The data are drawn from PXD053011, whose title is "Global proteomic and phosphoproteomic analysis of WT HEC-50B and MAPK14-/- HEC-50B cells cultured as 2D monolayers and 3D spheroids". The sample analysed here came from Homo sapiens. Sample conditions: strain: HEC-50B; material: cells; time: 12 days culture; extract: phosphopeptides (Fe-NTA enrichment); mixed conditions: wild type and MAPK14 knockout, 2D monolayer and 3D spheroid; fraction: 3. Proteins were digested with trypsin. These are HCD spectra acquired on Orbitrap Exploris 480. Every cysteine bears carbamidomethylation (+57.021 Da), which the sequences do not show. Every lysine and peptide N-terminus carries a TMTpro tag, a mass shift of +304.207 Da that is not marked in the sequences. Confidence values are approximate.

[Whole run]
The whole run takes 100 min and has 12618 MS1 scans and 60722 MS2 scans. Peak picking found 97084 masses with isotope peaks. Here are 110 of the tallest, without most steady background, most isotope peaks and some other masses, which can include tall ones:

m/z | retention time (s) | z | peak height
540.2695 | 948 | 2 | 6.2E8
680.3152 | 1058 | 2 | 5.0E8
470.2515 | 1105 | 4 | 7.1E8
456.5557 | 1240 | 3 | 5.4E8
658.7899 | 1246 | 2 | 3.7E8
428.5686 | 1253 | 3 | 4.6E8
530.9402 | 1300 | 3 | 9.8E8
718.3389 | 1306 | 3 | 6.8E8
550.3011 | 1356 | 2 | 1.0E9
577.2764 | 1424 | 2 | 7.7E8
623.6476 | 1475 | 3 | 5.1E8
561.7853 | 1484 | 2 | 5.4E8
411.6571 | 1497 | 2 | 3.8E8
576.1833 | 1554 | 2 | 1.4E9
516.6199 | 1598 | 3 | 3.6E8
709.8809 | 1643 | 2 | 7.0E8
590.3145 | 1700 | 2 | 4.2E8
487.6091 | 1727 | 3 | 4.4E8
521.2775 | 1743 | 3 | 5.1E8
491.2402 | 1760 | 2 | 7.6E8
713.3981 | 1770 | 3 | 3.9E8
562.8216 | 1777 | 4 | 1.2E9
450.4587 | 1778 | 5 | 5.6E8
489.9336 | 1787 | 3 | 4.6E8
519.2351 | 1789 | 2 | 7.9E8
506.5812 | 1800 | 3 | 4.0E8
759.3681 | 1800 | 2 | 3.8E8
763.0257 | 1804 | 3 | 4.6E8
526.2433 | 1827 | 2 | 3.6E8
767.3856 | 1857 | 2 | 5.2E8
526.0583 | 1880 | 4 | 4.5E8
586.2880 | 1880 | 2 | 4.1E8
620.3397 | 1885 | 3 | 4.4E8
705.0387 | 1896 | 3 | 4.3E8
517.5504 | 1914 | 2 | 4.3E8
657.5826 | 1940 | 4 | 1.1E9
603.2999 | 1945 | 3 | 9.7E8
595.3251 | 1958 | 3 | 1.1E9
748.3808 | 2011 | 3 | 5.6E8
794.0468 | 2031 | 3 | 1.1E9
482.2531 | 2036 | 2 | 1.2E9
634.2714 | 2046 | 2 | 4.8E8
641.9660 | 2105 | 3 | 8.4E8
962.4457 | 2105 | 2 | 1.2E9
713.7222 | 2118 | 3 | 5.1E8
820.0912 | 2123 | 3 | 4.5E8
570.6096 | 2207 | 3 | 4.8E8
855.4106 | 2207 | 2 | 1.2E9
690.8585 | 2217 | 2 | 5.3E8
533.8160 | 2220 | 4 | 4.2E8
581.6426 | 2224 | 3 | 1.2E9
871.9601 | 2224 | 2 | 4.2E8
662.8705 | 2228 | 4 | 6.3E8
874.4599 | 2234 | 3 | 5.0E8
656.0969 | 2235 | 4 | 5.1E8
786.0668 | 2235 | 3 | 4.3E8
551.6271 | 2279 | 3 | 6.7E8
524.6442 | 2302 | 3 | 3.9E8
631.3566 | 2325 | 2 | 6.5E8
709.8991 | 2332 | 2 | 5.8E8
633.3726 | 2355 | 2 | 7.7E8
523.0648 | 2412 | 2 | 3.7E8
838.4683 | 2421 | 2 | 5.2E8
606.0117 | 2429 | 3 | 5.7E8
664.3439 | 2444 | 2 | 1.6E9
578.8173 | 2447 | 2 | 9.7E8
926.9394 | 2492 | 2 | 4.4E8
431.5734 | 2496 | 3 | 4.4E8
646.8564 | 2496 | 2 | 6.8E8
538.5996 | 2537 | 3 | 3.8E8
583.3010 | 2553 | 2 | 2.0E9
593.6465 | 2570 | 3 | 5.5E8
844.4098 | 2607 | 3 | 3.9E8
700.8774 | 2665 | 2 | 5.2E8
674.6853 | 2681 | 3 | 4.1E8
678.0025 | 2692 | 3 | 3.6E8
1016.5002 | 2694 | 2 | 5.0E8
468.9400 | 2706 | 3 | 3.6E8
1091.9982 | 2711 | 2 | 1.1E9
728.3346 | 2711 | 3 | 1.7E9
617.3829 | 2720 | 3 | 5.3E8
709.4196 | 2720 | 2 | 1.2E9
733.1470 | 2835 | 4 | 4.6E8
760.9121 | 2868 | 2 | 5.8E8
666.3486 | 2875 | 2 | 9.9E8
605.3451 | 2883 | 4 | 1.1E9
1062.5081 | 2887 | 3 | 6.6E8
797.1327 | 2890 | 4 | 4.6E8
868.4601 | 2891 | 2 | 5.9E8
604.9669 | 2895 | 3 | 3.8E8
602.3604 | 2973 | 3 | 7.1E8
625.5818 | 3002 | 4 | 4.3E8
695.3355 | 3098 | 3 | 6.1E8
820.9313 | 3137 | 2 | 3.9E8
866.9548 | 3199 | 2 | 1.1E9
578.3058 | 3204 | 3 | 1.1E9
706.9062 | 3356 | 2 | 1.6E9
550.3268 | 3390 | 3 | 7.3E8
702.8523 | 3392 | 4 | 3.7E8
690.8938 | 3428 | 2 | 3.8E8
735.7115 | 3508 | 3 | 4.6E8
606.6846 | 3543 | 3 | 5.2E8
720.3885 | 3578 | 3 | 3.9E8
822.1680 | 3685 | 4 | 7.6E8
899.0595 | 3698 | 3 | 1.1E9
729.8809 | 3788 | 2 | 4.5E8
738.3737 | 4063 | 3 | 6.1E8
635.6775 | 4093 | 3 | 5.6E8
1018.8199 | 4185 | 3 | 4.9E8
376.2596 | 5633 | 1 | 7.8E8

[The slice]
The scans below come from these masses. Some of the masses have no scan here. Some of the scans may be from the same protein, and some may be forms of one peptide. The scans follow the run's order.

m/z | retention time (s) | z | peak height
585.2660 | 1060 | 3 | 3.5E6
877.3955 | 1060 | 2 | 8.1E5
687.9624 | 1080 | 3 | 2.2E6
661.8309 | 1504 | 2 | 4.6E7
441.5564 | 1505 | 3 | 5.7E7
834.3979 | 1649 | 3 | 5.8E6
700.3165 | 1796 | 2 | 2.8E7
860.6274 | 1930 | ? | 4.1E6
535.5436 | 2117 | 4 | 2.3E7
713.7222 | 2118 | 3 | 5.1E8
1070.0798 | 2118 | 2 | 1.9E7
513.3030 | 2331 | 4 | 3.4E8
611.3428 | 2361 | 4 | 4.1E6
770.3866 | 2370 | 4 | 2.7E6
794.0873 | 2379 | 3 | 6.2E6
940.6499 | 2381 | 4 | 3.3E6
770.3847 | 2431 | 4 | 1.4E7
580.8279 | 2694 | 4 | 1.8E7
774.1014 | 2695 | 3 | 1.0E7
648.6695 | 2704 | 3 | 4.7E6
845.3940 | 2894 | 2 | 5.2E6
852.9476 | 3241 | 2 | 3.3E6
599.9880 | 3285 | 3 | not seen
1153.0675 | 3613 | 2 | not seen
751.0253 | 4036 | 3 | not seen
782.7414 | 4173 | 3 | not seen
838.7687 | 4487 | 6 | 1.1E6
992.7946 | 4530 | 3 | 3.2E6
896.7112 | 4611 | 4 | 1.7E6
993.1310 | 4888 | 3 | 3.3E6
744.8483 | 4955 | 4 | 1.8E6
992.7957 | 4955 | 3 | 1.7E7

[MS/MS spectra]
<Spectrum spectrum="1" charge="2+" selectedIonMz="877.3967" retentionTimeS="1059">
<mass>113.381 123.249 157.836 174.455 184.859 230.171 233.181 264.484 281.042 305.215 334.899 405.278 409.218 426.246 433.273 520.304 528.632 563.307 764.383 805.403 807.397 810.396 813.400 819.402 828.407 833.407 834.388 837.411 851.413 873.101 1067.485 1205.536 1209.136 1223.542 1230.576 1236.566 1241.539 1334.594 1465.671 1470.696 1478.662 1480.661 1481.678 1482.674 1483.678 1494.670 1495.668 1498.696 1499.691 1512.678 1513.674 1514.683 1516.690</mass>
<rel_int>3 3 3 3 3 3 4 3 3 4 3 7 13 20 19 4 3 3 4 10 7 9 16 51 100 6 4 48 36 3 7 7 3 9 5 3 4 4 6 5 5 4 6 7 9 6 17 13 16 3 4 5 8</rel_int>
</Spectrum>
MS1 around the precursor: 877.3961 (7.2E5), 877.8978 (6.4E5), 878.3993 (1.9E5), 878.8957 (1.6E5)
Annotated peaks: 426.246: y4 | 563.307: y5 +H | 764.383: y8 +SGG | 851.413: y9 +S | 1067.485: y11 +TD | 433.273: b1 +Q | 520.304: b2 +S | 409.218: y4-NH3 | 833.407: y9-H2O | 834.388: y9-NH3 | 1223.542: y13-H3PO4 | 805.403: b5-H3PO4 | 1230.576: b10-H3PO4 | 1481.678: b13-H3PO4 | 405.278: a1 | 828.407: parent-H3PO4^2+ | 305.215: cleaved tag | 1482.674: b13-H3PO4 isotope | 1483.678: b13-H3PO4 2nd isotope
What it could be:
1. QSS[Phospho]TDSSGGHPGPR (0.95)

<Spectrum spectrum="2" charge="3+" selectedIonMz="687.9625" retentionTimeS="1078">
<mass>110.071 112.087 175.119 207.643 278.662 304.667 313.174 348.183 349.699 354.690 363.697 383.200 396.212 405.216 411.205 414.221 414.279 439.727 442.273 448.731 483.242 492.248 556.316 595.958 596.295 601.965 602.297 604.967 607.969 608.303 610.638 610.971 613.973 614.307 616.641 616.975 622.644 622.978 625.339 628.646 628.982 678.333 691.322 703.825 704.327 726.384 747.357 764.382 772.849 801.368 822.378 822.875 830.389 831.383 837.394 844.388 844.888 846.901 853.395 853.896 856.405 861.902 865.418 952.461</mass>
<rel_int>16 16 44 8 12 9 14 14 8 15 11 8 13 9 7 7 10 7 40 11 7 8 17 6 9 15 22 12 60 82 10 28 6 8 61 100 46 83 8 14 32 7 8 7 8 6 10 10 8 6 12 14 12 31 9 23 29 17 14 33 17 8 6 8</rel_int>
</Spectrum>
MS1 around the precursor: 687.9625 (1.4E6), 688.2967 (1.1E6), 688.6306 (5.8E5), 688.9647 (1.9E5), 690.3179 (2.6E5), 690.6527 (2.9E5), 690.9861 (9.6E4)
Annotated peaks: 175.119: y1 +R | 304.667: y5^2+ | 348.183: y6^2+ +S | 442.273: b1 +H | 556.316: b2 +N | 278.662: b2^2+ | 678.333: y6-NH3 | 764.382: y7-H3PO4 | 952.461: y9-H3PO4 | 625.339: b3-H3PO4 | 313.174: b3-H3PO4^2+ | 726.384: b4-H3PO4 | 363.697: b4-H3PO4^2+ | 414.221: b5-H3PO4^2+ | 414.279: a1 | 110.071: immonium H | 112.087: immonium R-NH3
What it could be:
1. HNS[Phospho]TTSSTS[Phospho]SGGYRR (0.65)
2. HNST[Phospho]TSSTS[Phospho]SGGYRR (0.05)
3. HNS[Phospho]TTSST[Phospho]SSGGYRR (0.05)
4. HNS[Phospho]TTSS[Phospho]TSSGGYRR (0.05)
The site of the modification is ambiguous.

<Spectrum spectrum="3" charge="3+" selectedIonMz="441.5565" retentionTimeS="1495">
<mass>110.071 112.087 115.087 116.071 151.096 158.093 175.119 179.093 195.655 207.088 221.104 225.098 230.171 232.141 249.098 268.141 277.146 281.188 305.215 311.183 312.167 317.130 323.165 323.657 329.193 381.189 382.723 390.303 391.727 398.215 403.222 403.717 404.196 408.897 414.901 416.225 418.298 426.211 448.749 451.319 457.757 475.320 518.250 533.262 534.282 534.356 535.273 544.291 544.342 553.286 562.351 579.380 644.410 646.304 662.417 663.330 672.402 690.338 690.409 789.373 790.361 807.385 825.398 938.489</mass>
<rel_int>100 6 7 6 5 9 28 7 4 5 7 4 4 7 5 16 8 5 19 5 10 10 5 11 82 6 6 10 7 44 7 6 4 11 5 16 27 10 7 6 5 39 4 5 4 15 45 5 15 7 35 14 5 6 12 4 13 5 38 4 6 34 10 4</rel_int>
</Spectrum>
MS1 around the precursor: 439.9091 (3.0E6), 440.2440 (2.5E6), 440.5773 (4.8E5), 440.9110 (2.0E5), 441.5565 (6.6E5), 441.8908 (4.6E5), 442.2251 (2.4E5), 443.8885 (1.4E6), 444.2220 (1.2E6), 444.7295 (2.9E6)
Annotated peaks: 175.119: y1 +R | 232.141: y2 +G | 329.193: y3 +P | 317.130: y5^2+ +HS[Phospho] | 418.298: b1 +L | 475.320: b2 +G | 562.351: b3 +S | 690.409: b4 +Q | 158.093: y1-NH3 | 311.183: y3-H2O | 312.167: y3-NH3 | 398.215: y4-H3PO4 | 535.273: y5-H3PO4 | 268.141: y5-H3PO4^2+ | 663.330: y6-H3PO4 | 807.385: y8-H3PO4 | 404.196: y8-H3PO4^2+ | 544.342: b3-H2O | 672.402: b4-H2O | 448.749: b6-H3PO4^2+ | 390.303: a1 | 534.356: a3 | 662.417: a4 | 408.897: parent-H3PO4^3+ | 110.071: immonium H | 112.087: immonium R-NH3 | 305.215: cleaved tag
What it could be:
1. LGSQHS[Phospho]PGR (0.99)

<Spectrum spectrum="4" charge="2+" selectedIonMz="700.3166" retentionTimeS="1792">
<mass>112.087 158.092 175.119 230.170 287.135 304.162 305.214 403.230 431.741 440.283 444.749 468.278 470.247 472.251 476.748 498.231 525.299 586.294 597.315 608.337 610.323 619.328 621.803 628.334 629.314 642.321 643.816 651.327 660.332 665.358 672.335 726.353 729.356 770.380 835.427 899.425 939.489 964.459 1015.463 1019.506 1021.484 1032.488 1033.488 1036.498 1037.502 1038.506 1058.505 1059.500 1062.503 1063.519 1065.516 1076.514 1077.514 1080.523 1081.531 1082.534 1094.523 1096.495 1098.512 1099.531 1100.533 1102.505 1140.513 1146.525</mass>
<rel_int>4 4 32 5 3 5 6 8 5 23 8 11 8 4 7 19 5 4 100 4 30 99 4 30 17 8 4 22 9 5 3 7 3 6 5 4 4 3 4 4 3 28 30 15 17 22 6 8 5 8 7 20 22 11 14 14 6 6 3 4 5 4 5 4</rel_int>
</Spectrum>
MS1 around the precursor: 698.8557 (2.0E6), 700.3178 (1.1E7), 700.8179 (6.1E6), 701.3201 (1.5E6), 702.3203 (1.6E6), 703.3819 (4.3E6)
Annotated peaks: 175.119: y1 +R | 304.162: y2 +E | 403.230: y3 +V | 468.278: b1 +Y | 525.299: b2 +G | 672.335: b3 +M[Oxidation] | 729.356: b4 +G | 158.092: y1-NH3 | 287.135: y2-NH3 | 472.251: y4-H3PO4 | 608.337: b3-CH4SO | 665.358: b4-CH4SO | 899.425: b6-H3PO4 | 440.283: a1 | 651.327: parent-H3PO4^2+ | 112.087: immonium R-NH3 | 305.214: cleaved tag
What it could be:
1. YGM[Oxidation]GTS[Phospho]VER (0.90)
2. YGM[Oxidation]GT[Phospho]SVER (0.10)
The site of the modification is ambiguous.

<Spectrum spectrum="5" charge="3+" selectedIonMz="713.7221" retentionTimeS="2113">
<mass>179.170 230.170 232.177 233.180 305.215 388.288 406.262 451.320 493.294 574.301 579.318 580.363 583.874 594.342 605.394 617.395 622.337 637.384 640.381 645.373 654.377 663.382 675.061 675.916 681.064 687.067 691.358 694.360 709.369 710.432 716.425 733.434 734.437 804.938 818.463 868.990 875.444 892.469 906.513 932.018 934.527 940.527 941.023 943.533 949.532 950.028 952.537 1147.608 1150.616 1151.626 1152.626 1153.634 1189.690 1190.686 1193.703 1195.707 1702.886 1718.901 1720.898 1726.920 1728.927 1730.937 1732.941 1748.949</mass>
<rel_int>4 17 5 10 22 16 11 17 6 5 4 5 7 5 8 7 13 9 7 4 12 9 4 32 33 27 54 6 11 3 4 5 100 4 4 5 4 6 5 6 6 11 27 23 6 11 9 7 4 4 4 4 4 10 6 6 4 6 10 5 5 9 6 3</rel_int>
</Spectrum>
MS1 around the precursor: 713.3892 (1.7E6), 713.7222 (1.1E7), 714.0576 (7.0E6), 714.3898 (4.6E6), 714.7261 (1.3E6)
Annotated peaks: 451.320: y1 +K | 580.363: y2 +E | 637.384: y3 +G | 734.437: y4 +P | 583.874: y5^2+ +K | 675.916: y7^2+ +PS | 406.262: b1 +T | 493.294: b2 +S | 622.337: b3 +E | 716.425: y4-H2O | 710.432: y8-H3PO4^2+ | 818.463: y10-H3PO4^2+ | 691.358: b4-H3PO4 | 875.444: b6-H3PO4 | 654.377: b7-H3PO4^2+ | 694.360: b7-H2O^2+ | 594.342: a3 | 681.064: parent-H3PO4^3+ | 617.395: internal PSK | 305.215: cleaved tag
What it could be:
1. TSES[Phospho]PSKPGEK (0.85)
2. TSESPS[Phospho]KPGEK (0.10)
The site of the modification is ambiguous.

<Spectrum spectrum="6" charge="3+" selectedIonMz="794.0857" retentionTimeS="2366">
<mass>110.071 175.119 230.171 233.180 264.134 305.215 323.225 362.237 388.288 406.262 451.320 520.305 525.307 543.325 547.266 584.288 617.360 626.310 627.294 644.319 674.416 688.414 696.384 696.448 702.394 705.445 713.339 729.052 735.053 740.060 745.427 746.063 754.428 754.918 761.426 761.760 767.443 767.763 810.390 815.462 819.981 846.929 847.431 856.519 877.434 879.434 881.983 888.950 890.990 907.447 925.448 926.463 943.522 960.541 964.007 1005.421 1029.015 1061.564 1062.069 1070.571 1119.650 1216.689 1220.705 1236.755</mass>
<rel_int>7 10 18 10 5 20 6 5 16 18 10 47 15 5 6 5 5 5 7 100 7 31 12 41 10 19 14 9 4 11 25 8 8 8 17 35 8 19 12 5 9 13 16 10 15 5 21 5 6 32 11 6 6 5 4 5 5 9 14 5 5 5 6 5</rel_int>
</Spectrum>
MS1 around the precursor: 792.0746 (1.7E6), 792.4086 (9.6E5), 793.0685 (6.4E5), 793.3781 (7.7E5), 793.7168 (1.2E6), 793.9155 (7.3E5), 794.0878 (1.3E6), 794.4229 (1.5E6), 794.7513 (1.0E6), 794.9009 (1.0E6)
Annotated peaks: 175.119: y1 +R | 547.266: y5 | 644.319: y6 +P | 1005.421: y9 +PPS[Phospho] | 406.262: b1 +T | 520.305: b2 +N | 617.360: b3 +P | 815.462: b5 +PT | 943.522: b6 +Q | 688.414: b7^2+ +K | 626.310: y6-H2O | 627.294: y6-NH3 | 713.339: y7-H3PO4 | 810.390: y8-H3PO4 | 907.447: y9-H3PO4 | 881.983: y14-H3PO4^2+ | 819.981: b10-H3PO4^2+ | 761.426: parent-H3PO4^3+ | 856.519: internal PPTQK | 305.215: cleaved tag | 761.760: parent-H3PO4^3+ isotope
What it could be:
1. TNPPTQKPPS[Phospho]PPMSGR (0.99)

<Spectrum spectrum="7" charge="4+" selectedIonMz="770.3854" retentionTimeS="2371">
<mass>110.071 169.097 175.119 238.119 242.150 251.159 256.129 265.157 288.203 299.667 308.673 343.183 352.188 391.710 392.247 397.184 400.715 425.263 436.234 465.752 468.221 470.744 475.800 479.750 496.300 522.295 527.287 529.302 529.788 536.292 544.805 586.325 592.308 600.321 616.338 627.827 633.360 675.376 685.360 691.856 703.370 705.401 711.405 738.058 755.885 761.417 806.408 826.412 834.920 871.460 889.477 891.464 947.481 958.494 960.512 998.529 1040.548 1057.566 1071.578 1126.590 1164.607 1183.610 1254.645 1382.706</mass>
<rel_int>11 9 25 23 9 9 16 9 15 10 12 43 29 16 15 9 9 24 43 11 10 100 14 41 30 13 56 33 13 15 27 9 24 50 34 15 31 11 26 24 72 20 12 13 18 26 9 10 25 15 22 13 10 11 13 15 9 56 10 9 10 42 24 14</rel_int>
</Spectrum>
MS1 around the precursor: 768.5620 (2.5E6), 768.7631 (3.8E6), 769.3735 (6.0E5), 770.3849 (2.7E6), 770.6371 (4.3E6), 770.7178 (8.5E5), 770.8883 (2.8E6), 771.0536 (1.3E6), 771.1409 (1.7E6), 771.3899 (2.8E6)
Annotated peaks: 175.119: y1 +R | 288.203: y2 +L | 425.263: y3 +H | 496.300: y4 +A | 633.360: y5 +H | 761.417: y6 +Q | 889.477: y7 +Q | 960.512: y8 +A | 1057.566: y9 +P | 392.247: b1 +S | 529.302: b2 +H | 265.157: b2^2+ | 616.338: b3 +S | 308.673: b3^2+ | 703.370: b4 +S | 352.188: b4^2+ | 400.715: b5^2+ +P | 871.460: b6 +A | 436.234: b6^2+ | 958.494: b7 +S | 479.750: b7^2+ | 1071.578: b8 +L | 536.292: b8^2+ | 600.321: b9^2+ +Q | 1040.548: y9-NH3 | 1126.590: y10-H3PO4 | 1183.610: y11-H3PO4 | 592.308: y11-H3PO4^2+ | 1254.645: y12-H3PO4 | 627.827: y12-H3PO4^2+ | 1382.706: y14-H3PO4 | 691.856: y14-H3PO4^2+ | 806.408: y17-H3PO4^2+ | 834.920: y18-H3PO4^2+ | 891.464: y19-H3PO4^2+ | 299.667: b3-H2O^2+ | 343.183: b4-H2O^2+ | 391.710: b5-H2O^2+ | 470.744: b7-H2O^2+ | 527.287: b8-H2O^2+ | 675.376: a4 | 169.097: internal PA | 238.119: internal SPA-H2O | 242.150: internal LQ | 256.129: internal SPA | 110.071: immonium H
What it could be:
1. SHSSPASLQLGTGAGAAGS[Phospho]PAQQHAHLR (0.99)

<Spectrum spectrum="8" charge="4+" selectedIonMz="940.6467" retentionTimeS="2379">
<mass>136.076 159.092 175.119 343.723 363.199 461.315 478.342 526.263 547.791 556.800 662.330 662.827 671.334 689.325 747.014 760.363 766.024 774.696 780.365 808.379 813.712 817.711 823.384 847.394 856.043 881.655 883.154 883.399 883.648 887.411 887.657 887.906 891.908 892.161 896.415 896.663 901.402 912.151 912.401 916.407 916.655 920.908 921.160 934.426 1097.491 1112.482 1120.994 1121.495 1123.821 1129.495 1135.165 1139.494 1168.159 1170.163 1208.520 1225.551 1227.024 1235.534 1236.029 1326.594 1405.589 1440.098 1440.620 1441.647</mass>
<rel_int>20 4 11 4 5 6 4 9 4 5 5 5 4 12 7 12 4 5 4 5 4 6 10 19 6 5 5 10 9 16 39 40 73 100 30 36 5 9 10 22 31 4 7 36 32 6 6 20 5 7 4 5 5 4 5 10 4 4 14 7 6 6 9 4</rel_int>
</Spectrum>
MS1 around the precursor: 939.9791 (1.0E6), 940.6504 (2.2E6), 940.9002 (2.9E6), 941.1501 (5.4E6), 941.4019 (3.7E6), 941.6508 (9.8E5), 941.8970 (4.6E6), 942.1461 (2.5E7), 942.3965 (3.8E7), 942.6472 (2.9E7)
Annotated peaks: 175.119: y1 +R | 363.199: y3 +TS | 526.263: y4 +Y | 689.325: y5 +Y | 760.363: y6 +A | 847.394: y7 +S | 934.426: y8 +S | 1097.491: y9 +Y | 1225.551: y10 +Q | 1326.594: y11 +T | 461.315: b1 +R | 1208.520: y10-NH3 | 343.723: b3-H3PO4^2+ | 556.800: b7-H3PO4^2+ | 671.334: b9-H3PO4^2+ | 136.076: immonium Y | 159.092: immonium W
What it could be:
1. RS[Phospho]RSHSDNDRPNCS[Phospho]WNTQYSSAYYTSR (0.55)
2. RSRSHS[Phospho]DNDRPNCS[Phospho]WNTQYSSAYYTSR (0.10)
3. RSRS[Phospho]HSDNDRPNCS[Phospho]WNTQYSSAYYTSR (0.10)
4. RS[Phospho]RSHS[Phospho]DNDRPNCSWNTQYSSAYYTSR (0.10)
The site of the modification is ambiguous.

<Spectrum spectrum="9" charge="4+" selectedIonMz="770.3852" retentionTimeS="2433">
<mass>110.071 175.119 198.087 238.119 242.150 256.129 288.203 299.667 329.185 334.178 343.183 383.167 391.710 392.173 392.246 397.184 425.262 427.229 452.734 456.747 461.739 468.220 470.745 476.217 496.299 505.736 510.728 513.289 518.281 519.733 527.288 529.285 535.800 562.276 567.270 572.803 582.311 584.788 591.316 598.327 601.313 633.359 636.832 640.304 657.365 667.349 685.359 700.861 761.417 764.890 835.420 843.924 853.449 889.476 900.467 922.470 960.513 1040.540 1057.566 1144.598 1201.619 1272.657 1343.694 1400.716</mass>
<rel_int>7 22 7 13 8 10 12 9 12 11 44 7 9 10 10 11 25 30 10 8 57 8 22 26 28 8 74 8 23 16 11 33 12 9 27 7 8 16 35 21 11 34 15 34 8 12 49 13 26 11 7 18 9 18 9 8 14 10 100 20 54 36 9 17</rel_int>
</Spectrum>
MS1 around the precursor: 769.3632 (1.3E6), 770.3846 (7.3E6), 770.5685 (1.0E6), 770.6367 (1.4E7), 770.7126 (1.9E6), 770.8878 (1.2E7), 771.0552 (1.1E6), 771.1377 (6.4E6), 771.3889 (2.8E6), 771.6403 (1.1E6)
Same precursor as scan 7. A modification may sit on another residue here, which would move the fragments between the two sites. Shared peaks include scan 7's y2, y3, y4, y5, y6, y7, y8 and y9.
Annotated peaks: 175.119: y1 +R | 288.203: y2 +L | 425.262: y3 +H | 496.299: y4 +A | 633.359: y5 +H | 761.417: y6 +Q | 889.476: y7 +Q | 960.513: y8 +A | 1057.566: y9 +P | 529.285: y9^2+ | 1144.598: y10 +S | 572.803: y10^2+ | 1201.619: y11 +G | 601.313: y11^2+ | 1272.657: y12 +A | 636.832: y12^2+ | 1343.694: y13 +A | 1400.716: y14 +G | 700.861: y14^2+ | 764.890: y16^2+ +GA | 843.924: y18^2+ +GT | 900.467: y19^2+ +L | 392.246: b1 +S | 392.173: b4^2+ +HS[Phospho]S | 476.217: b6^2+ +PA | 519.733: b7^2+ +S | 640.304: b9^2+ +LQ | 1040.540: y9-NH3 | 598.327: b3-H3PO4 | 299.667: b3-H3PO4^2+ | 685.359: b4-H3PO4 | 343.183: b4-H3PO4^2+ | 383.167: b4-H2O^2+ | 391.710: b5-H3PO4^2+ | 853.449: b6-H3PO4 | 427.229: b6-H3PO4^2+ | 470.745: b7-H3PO4^2+ | 510.728: b7-H2O^2+ | 527.288: b8-H3PO4^2+ | 567.270: b8-H2O^2+ | 591.316: b9-H3PO4^2+ | 238.119: internal SPA-H2O | 242.150: internal LQ | 256.129: internal SPA | 329.185: internal SLQ | 562.276: internal PAQQH | 110.071: immonium H
What it could be:
1. SHS[Phospho]SPASLQLGTGAGAAGSPAQQHAHLR (0.60)
2. SHSS[Phospho]PASLQLGTGAGAAGSPAQQHAHLR (0.20)
3. S[Phospho]HSSPASLQLGTGAGAAGSPAQQHAHLR (0.15)
The site of the modification is ambiguous.

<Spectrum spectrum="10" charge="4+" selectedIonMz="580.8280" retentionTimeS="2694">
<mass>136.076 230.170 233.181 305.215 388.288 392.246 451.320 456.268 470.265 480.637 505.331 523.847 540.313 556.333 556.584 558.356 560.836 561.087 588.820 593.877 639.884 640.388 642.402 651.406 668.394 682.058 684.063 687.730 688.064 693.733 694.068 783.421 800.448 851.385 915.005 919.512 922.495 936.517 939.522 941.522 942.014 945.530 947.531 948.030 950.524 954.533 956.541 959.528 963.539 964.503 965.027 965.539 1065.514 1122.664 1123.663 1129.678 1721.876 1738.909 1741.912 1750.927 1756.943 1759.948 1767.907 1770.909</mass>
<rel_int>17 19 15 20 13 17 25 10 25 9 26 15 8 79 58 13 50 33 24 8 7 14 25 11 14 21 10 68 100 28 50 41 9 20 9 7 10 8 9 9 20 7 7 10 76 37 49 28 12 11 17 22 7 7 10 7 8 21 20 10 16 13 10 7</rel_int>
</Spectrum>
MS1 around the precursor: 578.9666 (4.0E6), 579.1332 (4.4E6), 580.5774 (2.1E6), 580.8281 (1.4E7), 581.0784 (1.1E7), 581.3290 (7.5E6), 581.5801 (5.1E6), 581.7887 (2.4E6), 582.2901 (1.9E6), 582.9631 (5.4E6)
Annotated peaks: 451.320: y1 +K | 523.847: y3^2+ +YK | 965.027: y10^2+ | 392.246: b1 +S | 505.331: b2 +L | 668.394: b3 +Y | 783.421: b4 +D | 939.522: b5 +R | 470.265: b5^2+ | 558.356: y4-H3PO4^2+ | 593.877: y5-H3PO4^2+ | 642.402: y6-H3PO4^2+ | 922.495: b5-NH3 | 588.820: b8-H3PO4^2+ | 556.333: parent-H3PO4^4+ | 136.076: immonium Y | 305.215: cleaved tag | 556.584: parent-H3PO4^4+ isotope
What it could be:
1. SLYDRPAS[Phospho]YKK (0.99)

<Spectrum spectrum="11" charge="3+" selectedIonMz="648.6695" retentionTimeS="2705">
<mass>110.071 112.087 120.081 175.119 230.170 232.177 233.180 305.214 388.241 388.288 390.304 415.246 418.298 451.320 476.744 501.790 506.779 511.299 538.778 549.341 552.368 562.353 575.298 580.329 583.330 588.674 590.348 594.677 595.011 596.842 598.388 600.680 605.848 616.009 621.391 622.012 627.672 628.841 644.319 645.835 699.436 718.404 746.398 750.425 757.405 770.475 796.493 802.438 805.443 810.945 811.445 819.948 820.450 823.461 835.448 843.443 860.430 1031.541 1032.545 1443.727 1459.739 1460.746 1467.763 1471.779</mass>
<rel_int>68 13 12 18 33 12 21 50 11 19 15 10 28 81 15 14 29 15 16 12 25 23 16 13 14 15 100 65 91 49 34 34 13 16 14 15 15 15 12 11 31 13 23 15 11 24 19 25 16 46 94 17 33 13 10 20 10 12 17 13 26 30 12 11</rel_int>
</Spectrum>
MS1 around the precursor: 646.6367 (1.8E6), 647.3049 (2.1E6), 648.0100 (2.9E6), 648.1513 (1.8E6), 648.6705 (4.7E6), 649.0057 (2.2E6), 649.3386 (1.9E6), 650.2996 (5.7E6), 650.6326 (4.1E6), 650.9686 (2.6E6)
Annotated peaks: 451.320: y1 +K | 598.388: y2 +F | 699.436: y3 +T | 770.475: y4 +A | 418.298: b1 +L | 590.348: b3 +GD | 628.841: y8-H3PO4^2+ | 538.778: b7-H3PO4^2+ | 390.304: a1 | 562.353: a3 | 616.009: parent-H3PO4^3+ | 112.087: immonium R-NH3 | 120.081: immonium F | 305.214: cleaved tag
What it could be:
1. LGDM[Oxidation]RNS[Phospho]ATFK (0.99)

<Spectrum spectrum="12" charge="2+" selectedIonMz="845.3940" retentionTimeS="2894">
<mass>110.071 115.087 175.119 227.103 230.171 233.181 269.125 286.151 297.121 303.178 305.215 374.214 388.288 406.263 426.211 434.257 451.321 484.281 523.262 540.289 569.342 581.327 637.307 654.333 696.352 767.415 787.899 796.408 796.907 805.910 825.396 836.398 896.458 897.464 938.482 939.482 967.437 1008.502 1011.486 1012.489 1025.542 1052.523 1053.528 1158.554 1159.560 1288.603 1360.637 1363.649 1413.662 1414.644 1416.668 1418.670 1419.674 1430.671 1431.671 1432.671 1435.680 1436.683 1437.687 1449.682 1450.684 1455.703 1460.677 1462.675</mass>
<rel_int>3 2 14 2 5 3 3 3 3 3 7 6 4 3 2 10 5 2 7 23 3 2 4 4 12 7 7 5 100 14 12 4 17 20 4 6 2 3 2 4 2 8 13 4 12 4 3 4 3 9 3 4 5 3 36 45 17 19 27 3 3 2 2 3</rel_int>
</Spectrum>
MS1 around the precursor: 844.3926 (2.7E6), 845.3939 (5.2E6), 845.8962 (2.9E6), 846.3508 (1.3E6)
Annotated peaks: 175.119: y1 +R | 303.178: y2 +Q | 374.214: y3 +A | 434.257: b1 +E | 581.327: b2 +F | 696.352: b3 +D | 825.396: b4 +E | 938.482: b5 +L | 1052.523: b6 +N | 286.151: y2-NH3 | 540.289: y5-H3PO4 | 654.333: y6-H3PO4 | 767.415: y7-H3PO4 | 896.458: y8-H3PO4 | 1011.486: y9-H3PO4 | 1158.554: y10-H3PO4 | 406.263: a1 | 796.408: parent-H3PO4^2+ | 305.215: cleaved tag
What it could be:
1. EFDELNPS[Phospho]AQR (0.99)

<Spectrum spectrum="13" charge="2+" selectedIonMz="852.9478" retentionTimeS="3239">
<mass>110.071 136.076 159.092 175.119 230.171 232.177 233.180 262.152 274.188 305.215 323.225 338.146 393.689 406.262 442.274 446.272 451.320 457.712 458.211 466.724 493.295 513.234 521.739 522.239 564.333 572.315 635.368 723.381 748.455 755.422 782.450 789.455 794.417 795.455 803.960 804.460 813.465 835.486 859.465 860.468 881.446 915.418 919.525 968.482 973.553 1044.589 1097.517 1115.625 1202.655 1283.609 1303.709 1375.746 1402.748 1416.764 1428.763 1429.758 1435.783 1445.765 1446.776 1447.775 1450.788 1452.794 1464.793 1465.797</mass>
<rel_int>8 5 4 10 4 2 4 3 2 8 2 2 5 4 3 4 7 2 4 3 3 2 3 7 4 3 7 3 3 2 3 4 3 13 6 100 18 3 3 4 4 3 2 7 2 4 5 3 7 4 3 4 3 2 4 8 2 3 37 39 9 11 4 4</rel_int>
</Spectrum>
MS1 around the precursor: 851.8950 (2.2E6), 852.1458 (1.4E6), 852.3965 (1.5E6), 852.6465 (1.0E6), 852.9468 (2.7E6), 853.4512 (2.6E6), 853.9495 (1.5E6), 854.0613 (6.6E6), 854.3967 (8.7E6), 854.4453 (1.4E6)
Annotated peaks: 175.119: y1 +R | 262.152: y2 +S | 446.272: y4 +AI | 406.262: b1 +T | 493.295: b2 +S | 564.333: b3 +A | 635.368: b4 +A | 748.455: b5 +L | 835.486: b6 +S | 572.315: y6-H3PO4 | 859.465: y9-H3PO4 | 803.960: parent-H3PO4^2+ | 305.215: cleaved tag
What it could be:
1. TSAALSTVGS[Phospho]AISR (0.70)
2. TSAALST[Phospho]VGSAISR (0.15)
The site of the modification is ambiguous.

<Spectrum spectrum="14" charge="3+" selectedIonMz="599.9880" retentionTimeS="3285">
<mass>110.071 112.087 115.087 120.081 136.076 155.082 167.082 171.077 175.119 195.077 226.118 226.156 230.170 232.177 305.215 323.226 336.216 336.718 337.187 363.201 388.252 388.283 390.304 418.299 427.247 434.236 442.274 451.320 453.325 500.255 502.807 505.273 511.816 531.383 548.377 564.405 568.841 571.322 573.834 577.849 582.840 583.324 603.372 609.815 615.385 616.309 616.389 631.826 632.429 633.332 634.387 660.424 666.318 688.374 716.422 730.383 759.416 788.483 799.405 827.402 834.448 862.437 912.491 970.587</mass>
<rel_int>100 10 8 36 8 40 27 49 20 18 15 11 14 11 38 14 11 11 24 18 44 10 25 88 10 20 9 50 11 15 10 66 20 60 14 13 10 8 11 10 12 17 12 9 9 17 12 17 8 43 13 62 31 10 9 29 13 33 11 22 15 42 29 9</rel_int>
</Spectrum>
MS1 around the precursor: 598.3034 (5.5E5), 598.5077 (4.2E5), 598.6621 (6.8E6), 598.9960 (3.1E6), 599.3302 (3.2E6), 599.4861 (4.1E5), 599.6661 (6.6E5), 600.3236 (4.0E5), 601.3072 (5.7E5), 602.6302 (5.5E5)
Annotated peaks: 175.119: y1 +R | 363.201: y3 +TS | 434.236: y4 +A | 505.273: y5 +A | 633.332: y6 +Q | 730.383: y7 +P | 418.299: b1 +I | 531.383: b2 +I | 660.424: b3 +E | 788.483: b4 +Q | 616.309: y6-NH3 | 799.405: y8-H3PO4 | 912.491: y9-H3PO4 | 970.587: b6-H3PO4 | 390.304: a1 | 632.429: a3 | 112.087: immonium R-NH3 | 305.215: cleaved tag
What it could be:
1. IIEQLS[Phospho]PQAATSR (0.99)

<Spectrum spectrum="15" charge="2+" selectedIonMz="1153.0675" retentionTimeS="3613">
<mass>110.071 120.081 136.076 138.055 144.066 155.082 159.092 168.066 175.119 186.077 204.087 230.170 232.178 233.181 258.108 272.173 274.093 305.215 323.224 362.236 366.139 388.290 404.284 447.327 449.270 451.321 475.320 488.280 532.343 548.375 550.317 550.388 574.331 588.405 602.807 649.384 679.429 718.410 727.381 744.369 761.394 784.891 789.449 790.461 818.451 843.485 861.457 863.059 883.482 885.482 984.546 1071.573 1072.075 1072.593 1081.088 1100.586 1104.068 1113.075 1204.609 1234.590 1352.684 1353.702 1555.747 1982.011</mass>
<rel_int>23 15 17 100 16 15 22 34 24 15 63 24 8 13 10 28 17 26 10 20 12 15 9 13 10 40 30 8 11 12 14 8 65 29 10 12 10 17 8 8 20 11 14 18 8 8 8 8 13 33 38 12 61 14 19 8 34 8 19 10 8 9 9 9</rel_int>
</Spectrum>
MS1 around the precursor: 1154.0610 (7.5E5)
Annotated peaks: 175.119: y1 +R | 574.331: y6 | 885.482: y9 +PVD | 984.546: y10 +V | 362.236: b1 +G | 475.320: b2 +L | 588.405: b3 +L | 790.461: b5 +SD | 447.327: a2 | 305.215: cleaved tag
What it could be:
1. GLLSDS[Phospho]M[Oxidation]TDVPVDTGVAAR via the M+1 peak (0.65)
2. GLLSDSM[Oxidation]T[Phospho]DVPVDTGVAAR via the M+1 peak (0.10)
The site of the modification is ambiguous.

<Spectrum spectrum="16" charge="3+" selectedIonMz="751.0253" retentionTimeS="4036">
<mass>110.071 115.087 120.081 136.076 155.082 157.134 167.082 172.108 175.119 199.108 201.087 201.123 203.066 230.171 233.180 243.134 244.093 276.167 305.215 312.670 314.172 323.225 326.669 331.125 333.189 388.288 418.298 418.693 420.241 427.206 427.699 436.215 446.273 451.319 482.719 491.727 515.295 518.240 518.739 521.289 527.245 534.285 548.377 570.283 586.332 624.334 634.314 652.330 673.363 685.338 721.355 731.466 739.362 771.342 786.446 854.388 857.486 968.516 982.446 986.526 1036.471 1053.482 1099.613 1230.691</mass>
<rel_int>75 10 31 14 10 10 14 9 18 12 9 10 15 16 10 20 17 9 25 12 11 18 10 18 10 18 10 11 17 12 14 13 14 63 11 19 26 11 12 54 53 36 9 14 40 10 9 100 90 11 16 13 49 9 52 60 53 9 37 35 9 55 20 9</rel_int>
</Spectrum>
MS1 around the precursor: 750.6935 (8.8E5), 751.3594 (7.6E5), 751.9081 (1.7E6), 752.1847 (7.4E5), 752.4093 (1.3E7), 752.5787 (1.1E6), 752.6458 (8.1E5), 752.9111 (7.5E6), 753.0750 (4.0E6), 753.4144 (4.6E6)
Annotated peaks: 175.119: y1 +R | 276.167: y2 +T | 333.189: y3 +G | 446.273: y4 +L | 771.342: y7 +SAS[Phospho] | 420.241: b1 +D | 521.289: b2 +T | 652.330: b3 +M | 739.362: b4 +S | 854.388: b5 +D | 982.446: b6 +Q | 1053.482: b7 +A | 515.295: y5-H3PO4 | 586.332: y6-H3PO4 | 673.363: y7-H3PO4 | 786.446: y8-H3PO4 | 857.486: y9-H3PO4 | 986.526: y10-H3PO4 | 1099.613: y11-H3PO4 | 634.314: b3-H2O | 721.355: b4-H2O | 1036.471: b7-NH3 | 624.334: a3 | 201.087: internal EA | 201.123: internal LS | 203.066: internal SD | 243.134: internal LE | 244.093: internal DQ | 314.172: internal ALE | 331.125: internal SDQ | 305.215: cleaved tag
What it could be:
1. DTMSDQALEALSAS[Phospho]LGTR via the M+1 peak (0.99)

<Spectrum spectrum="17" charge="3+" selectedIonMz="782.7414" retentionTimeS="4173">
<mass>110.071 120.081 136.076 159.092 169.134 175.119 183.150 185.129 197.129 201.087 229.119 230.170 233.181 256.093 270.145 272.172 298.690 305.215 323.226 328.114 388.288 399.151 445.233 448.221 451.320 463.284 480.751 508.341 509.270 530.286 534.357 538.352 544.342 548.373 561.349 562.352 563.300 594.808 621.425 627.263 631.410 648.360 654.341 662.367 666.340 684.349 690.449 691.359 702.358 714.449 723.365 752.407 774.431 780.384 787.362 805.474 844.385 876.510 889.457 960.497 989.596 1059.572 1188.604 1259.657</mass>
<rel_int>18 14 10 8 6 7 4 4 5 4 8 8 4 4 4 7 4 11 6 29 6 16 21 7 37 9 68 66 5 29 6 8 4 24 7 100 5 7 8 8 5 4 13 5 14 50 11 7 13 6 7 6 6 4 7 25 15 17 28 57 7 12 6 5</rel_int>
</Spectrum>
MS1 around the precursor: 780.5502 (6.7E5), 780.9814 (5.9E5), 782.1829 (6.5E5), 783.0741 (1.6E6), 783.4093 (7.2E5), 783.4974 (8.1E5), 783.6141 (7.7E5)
Annotated peaks: 451.320: y1 +K | 508.341: y2 +G | 621.425: y3 +L | 463.284: b2 +GT | 562.352: b3 +V | 774.431: b5 +PD | 889.457: b6 +D | 960.497: b7 +A | 1059.572: b8 +V | 1188.604: b9 +E | 690.449: y4-H3PO4 | 805.474: y5-H3PO4 | 876.510: y6-H3PO4 | 989.596: y7-H3PO4 | 544.342: b3-H2O | 534.357: a3 | 169.134: internal VP-CO | 185.129: internal AL | 197.129: internal VP | 201.087: internal EA | 229.119: internal VE | 328.114: internal PDD | 399.151: internal PDDA | 627.263: internal PDDAVE | 305.215: cleaved tag
What it could be:
1. GTVPDDAVEALADS[Phospho]LGK (0.99)

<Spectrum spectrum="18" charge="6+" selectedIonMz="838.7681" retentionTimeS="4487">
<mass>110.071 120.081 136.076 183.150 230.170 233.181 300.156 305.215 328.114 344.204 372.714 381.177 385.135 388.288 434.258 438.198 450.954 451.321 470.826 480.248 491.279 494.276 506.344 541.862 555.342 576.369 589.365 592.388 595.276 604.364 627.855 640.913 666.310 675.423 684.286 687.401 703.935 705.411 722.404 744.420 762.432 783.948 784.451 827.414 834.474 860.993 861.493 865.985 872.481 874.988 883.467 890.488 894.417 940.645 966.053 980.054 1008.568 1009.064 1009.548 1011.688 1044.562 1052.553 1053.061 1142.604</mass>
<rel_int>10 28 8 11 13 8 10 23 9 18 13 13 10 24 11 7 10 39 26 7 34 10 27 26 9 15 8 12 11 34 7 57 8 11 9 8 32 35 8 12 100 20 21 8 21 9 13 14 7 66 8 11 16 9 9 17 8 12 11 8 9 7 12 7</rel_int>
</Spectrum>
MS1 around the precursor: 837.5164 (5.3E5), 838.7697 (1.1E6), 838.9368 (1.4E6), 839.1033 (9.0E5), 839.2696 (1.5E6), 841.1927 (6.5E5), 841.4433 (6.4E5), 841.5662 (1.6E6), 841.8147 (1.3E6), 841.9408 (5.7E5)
Annotated peaks: 451.321: y1 +K | 940.645: y3 +GK | 470.826: y3^2+ | 1011.688: y4 +A | 506.344: y4^2+ | 541.862: y5^2+ +A | 592.388: y6^2+ +T | 640.913: y7^2+ +P | 883.467: y11^2+ | 434.258: b1 +E | 491.279: b2 +G | 604.364: b3 +I | 705.411: b4 +T | 762.432: b5 +G | 1142.604: b9 | 874.988: b12^2+ +SSK | 980.054: b14^2+ +PI | 1008.568: b15^2+ +G | 675.423: y8-H3PO4^2+ | 703.935: y9-H3PO4^2+ | 783.948: y10-H3PO4^2+ | 834.474: y11-H3PO4^2+ | 1052.553: y15-H3PO4^2+ | 687.401: b4-H2O | 744.420: b5-H2O | 865.985: b12-H2O^2+ | 576.369: a3 | 300.156: internal DAI | 328.114: internal PDD | 381.177: internal PPAD | 385.135: internal GPDD | 480.248: internal PIGPD | 595.276: internal PIGPDD | 722.404: internal DSSK | 890.488: internal PADSSK | 120.081: immonium F | 305.215: cleaved tag | 784.451: y10-H3PO4^2+ isotope | 1009.064: b15^2+ isotope | 1053.061: y15-H3PO4^2+ isotope
What it could be:
1. EGITGPPADSSKPIGPDDAIDALSSDFTCGS[Phospho]PTAAGKK (0.98)

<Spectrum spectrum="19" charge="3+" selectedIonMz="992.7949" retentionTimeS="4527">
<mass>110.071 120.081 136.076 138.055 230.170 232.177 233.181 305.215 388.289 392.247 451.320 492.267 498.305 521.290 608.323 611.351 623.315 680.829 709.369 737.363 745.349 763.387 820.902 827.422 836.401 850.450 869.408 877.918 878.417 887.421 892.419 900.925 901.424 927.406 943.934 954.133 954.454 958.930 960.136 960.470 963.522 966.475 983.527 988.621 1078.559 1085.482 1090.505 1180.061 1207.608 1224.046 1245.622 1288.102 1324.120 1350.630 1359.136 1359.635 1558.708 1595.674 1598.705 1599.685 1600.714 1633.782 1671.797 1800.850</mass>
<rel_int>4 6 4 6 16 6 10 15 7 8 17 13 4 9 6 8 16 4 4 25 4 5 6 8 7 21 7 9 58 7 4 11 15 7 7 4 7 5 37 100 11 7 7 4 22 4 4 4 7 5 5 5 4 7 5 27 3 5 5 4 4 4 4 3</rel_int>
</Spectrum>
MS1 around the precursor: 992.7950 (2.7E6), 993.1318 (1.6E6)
Annotated peaks: 451.320: y1 +K | 611.351: y2 +C | 827.422: y4 +SE | 983.527: y5 +R | 492.267: y5^2+ | 1245.622: y7 +FD | 623.315: y7^2+ | 680.829: y8^2+ +D | 745.349: y9^2+ +E | 392.247: b1 +S | 521.290: b2 +E | 608.323: b3 +S | 737.363: b4 +E | 850.450: b5 +L | 1078.559: b7 +ID | 1207.608: b8 +E | 1558.708: y10-H3PO4 | 1671.797: y11-H3PO4 | 836.401: y11-H3PO4^2+ | 1800.850: y12-H3PO4 | 900.925: y12-H3PO4^2+ | 1598.705: b11-H2O | 1633.782: b12-H3PO4 | 709.369: a4 | 960.136: parent-H3PO4^3+ | 120.081: immonium F | 305.215: cleaved tag | 901.424: y12-H3PO4^2+ isotope | 960.470: parent-H3PO4^3+ isotope
What it could be:
1. SESELIDELS[Phospho]EDFDRSECK (0.99)

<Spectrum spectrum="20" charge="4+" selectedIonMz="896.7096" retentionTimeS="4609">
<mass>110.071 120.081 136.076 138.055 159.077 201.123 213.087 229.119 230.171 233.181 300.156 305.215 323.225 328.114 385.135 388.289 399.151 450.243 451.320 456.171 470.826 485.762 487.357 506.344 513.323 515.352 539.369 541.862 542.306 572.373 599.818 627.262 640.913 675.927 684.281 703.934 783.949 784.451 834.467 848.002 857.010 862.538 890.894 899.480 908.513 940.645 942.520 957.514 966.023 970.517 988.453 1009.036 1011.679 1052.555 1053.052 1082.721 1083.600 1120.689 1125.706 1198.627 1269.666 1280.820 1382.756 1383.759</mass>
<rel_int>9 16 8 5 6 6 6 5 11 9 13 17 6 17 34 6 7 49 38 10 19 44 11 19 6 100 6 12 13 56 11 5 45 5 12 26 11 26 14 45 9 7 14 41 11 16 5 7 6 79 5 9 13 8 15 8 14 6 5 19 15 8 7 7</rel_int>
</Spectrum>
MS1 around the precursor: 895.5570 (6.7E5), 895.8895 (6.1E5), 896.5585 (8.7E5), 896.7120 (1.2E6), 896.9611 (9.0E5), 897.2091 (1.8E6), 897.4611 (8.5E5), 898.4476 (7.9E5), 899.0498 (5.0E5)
Compared with scan 18, the neutral mass is about 1443.76 Da lighter. Recurring here: scan 18's y1, y3, y3^2+, y4, y4^2+, y5^2+ and y7^2+.
Annotated peaks: 451.320: y1 +K | 940.645: y3 +GK | 470.826: y3^2+ | 1011.679: y4 +A | 506.344: y4^2+ | 1082.721: y5 +A | 541.862: y5^2+ | 1280.820: y7 +PT | 640.913: y7^2+ | 515.352: b2 +PI | 572.373: b3 +G | 784.451: b5 +PD | 899.480: b6 +D | 970.517: b7 +A | 1083.600: b8 +I | 1198.627: b9 +D | 1269.666: b10 +A | 1382.756: b11 +L | 703.934: y9-H3PO4^2+ | 783.949: y10-H3PO4^2+ | 834.467: y11-H3PO4^2+ | 1009.036: y14-H3PO4^2+ | 1052.555: y15-H3PO4^2+ | 487.357: a2 | 942.520: a7 | 201.123: internal LS | 213.087: internal PD | 229.119: internal ID | 300.156: internal DAI | 328.114: internal PDD | 385.135: internal GPDD | 399.151: internal PDDA | 627.262: internal PDDAID | 120.081: immonium F | 305.215: cleaved tag | 1053.052: y15-H3PO4^2+ isotope | 1383.759: b11 isotope
What it could be:
1. PIGPDDAIDALSSDFTCGS[Phospho]PTAAGKK (0.99)

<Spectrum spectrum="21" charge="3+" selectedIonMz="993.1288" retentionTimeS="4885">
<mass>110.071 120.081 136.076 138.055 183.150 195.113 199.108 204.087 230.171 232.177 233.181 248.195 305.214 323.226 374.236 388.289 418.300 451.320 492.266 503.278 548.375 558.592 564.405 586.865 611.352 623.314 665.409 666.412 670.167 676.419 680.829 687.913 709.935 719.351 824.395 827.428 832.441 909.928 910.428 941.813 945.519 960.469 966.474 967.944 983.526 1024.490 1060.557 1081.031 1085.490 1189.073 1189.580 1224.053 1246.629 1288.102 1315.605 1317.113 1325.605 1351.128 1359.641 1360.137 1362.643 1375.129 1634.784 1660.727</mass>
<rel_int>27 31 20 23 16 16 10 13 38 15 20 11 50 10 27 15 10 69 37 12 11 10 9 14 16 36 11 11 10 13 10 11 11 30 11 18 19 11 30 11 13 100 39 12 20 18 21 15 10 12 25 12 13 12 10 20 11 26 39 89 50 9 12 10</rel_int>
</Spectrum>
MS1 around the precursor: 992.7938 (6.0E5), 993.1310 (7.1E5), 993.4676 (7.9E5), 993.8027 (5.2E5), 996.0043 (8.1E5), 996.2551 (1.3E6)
Annotated peaks: 451.320: y1 +K | 611.352: y2 +C | 827.428: y4 +SE | 983.526: y5 +R | 492.266: y5^2+ | 623.314: y7^2+ +FD | 680.829: y8^2+ +D | 909.928: y12^2+ | 503.278: b2-H3PO4 | 719.351: b4-H3PO4 | 832.441: b5-H3PO4 | 945.519: b6-H3PO4 | 1060.557: b7-H3PO4 | 1189.580: b8-H3PO4 | 120.081: immonium F | 305.214: cleaved tag | 910.428: y12^2+ isotope
What it could be:
1. S[Phospho]ESELIDELSEDFDRSECK via the M+1 peak (0.90)
2. SES[Phospho]ELIDELSEDFDRSECK via the M+1 peak (0.10)
The site of the modification is ambiguous.

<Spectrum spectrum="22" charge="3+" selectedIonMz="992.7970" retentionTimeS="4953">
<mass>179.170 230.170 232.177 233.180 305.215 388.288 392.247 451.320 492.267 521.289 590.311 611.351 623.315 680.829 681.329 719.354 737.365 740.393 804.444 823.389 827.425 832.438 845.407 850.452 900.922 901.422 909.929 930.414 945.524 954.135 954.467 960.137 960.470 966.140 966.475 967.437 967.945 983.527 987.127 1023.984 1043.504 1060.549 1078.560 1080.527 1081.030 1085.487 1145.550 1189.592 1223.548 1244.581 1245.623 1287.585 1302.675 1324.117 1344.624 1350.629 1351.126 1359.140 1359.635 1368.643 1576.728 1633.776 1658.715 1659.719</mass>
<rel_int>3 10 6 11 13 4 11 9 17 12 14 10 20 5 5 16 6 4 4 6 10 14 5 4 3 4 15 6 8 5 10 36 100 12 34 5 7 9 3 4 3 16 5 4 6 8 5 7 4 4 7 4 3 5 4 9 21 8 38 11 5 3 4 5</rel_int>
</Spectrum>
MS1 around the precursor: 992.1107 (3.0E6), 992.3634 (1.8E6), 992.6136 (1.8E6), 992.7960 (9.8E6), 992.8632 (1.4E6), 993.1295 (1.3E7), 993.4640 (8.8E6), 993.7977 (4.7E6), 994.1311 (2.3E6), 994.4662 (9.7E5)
The same precursor as scan 19, but 7 min later. A modification may sit on another residue here, which would move the fragments between the two sites. The peaks in common include scan 19's y1, y2, y4, y5, y5^2+, y7, y7^2+ and y8^2+.
Annotated peaks: 451.320: y1 +K | 611.351: y2 +C | 740.393: y3 +E | 827.425: y4 +S | 983.527: y5 +R | 492.267: y5^2+ | 1245.623: y7 +FD | 623.315: y7^2+ | 680.829: y8^2+ +D | 1576.728: y10 +SE | 845.407: y11^2+ +L | 909.929: y12^2+ +E | 967.437: y13^2+ +D | 1023.984: y14^2+ +I | 1080.527: y15^2+ +L | 392.247: b1 +S | 521.289: b2 +E | 930.414: b5 +S[Phospho]EL | 1043.504: b6 +I | 900.922: y12-H2O^2+ | 901.422: y12-NH3^2+ | 590.311: b3-H3PO4 | 719.354: b4-H3PO4 | 832.438: b5-H3PO4 | 945.524: b6-H3PO4 | 1060.549: b7-H3PO4 | 1189.592: b8-H3PO4 | 1302.675: b9-H3PO4 | 1633.776: b12-H3PO4 | 960.137: parent-H3PO4^3+ | 987.127: parent-NH3^3+ | 305.215: cleaved tag | 681.329: y8^2+ isotope | 960.470: parent-H3PO4^3+ isotope | 967.945: y13^2+ isotope | 1081.030: y15^2+ isotope
What it could be:
1. SES[Phospho]ELIDELSEDFDRSECK (0.99)

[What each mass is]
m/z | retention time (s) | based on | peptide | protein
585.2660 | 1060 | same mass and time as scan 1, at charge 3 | QSS[Phospho]TDSSGGHPGPR | WWTR1
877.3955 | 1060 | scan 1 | QSS[Phospho]TDSSGGHPGPR | WWTR1
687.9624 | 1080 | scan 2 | HNS[Phospho]TTSSTS[Phospho]SGGYRR (site uncertain) | ABI1
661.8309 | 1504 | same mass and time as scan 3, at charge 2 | LGSQHS[Phospho]PGR | ABI1
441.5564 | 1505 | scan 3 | LGSQHS[Phospho]PGR | ABI1
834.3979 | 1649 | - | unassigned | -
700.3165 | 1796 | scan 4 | YGM[Oxidation]GTS[Phospho]VER (site uncertain) | PDHA1
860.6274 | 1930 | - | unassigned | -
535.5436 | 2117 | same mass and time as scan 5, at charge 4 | TSES[Phospho]PSKPGEK (site uncertain) | a variant or close relative of CAST
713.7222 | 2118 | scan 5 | TSES[Phospho]PSKPGEK (site uncertain) | a variant or close relative of CAST
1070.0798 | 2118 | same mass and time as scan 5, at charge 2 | TSES[Phospho]PSKPGEK (site uncertain) | a variant or close relative of CAST
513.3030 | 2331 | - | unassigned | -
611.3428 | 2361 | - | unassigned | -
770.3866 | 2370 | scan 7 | SHSSPASLQLGTGAGAAGS[Phospho]PAQQHAHLR | WWTR1
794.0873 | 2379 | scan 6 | TNPPTQKPPS[Phospho]PPMSGR | ABI1
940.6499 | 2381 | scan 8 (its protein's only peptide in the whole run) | RS[Phospho]RSHSDNDRPNCS[Phospho]WNTQYSSAYYTSR (site uncertain) | SRSF10 (rests on one peptide)
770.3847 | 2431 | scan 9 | SHS[Phospho]SPASLQLGTGAGAAGSPAQQHAHLR (site uncertain) | WWTR1
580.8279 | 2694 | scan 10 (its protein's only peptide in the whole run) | SLYDRPAS[Phospho]YKK | PDGFRA (rests on one peptide)
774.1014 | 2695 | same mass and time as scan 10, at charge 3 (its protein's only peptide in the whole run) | SLYDRPAS[Phospho]YKK | PDGFRA (rests on one peptide)
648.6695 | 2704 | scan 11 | LGDM[Oxidation]RNS[Phospho]ATFK | TPD52L2
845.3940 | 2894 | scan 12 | EFDELNPS[Phospho]AQR | ATP2A2
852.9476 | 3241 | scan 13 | TSAALSTVGS[Phospho]AISR (site uncertain) | TPD52L2
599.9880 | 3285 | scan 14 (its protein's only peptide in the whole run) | IIEQLS[Phospho]PQAATSR | ERCC6 (rests on one peptide)
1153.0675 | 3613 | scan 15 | GLLSDS[Phospho]M[Oxidation]TDVPVDTGVAAR via the M+1 peak (uncertain) | TPD52L2, if the peptide is right
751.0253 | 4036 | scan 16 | DTMSDQALEALSAS[Phospho]LGTR via the M+1 peak | CAST
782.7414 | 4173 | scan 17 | GTVPDDAVEALADS[Phospho]LGK | CAST
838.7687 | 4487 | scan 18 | EGITGPPADSSKPIGPDDAIDALSSDFTCGS[Phospho]PTAAGKK | CAST
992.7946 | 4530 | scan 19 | SESELIDELS[Phospho]EDFDRSECK | CAST
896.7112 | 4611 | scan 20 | PIGPDDAIDALSSDFTCGS[Phospho]PTAAGKK | CAST
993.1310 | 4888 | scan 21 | S[Phospho]ESELIDELSEDFDRSECK via the M+1 peak (site uncertain) | CAST
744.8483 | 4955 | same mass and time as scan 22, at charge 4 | SES[Phospho]ELIDELSEDFDRSECK | CAST
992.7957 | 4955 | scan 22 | SES[Phospho]ELIDELSEDFDRSECK | CAST

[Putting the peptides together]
- Scans 1, 7 and 9: 2 peptides of WW domain-containing transcription regulator protein 1 (WWTR1, Q9GZV5). These scans cover residues 64-77 and 87-114 of its 400 residues.
- Scans 2, 3 and 6: 3 peptides of Abl interactor 1 (ABI1, Q8IZP0). These scans cover residues 174-189, 220-228 and 321-335 of its 508 residues.
- Scans 5, 16, 17, 18, 19, 20, 21 and 22: 6 peptides of Calpastatin (CAST, P20810) or of its close relatives.
- Scans 11 and 13: 2 peptides of Tumor protein D54 (TPD52L2, O43399). These scans cover residues 140-153 and 155-165 of its 206 residues. Scan 15 may belong here too.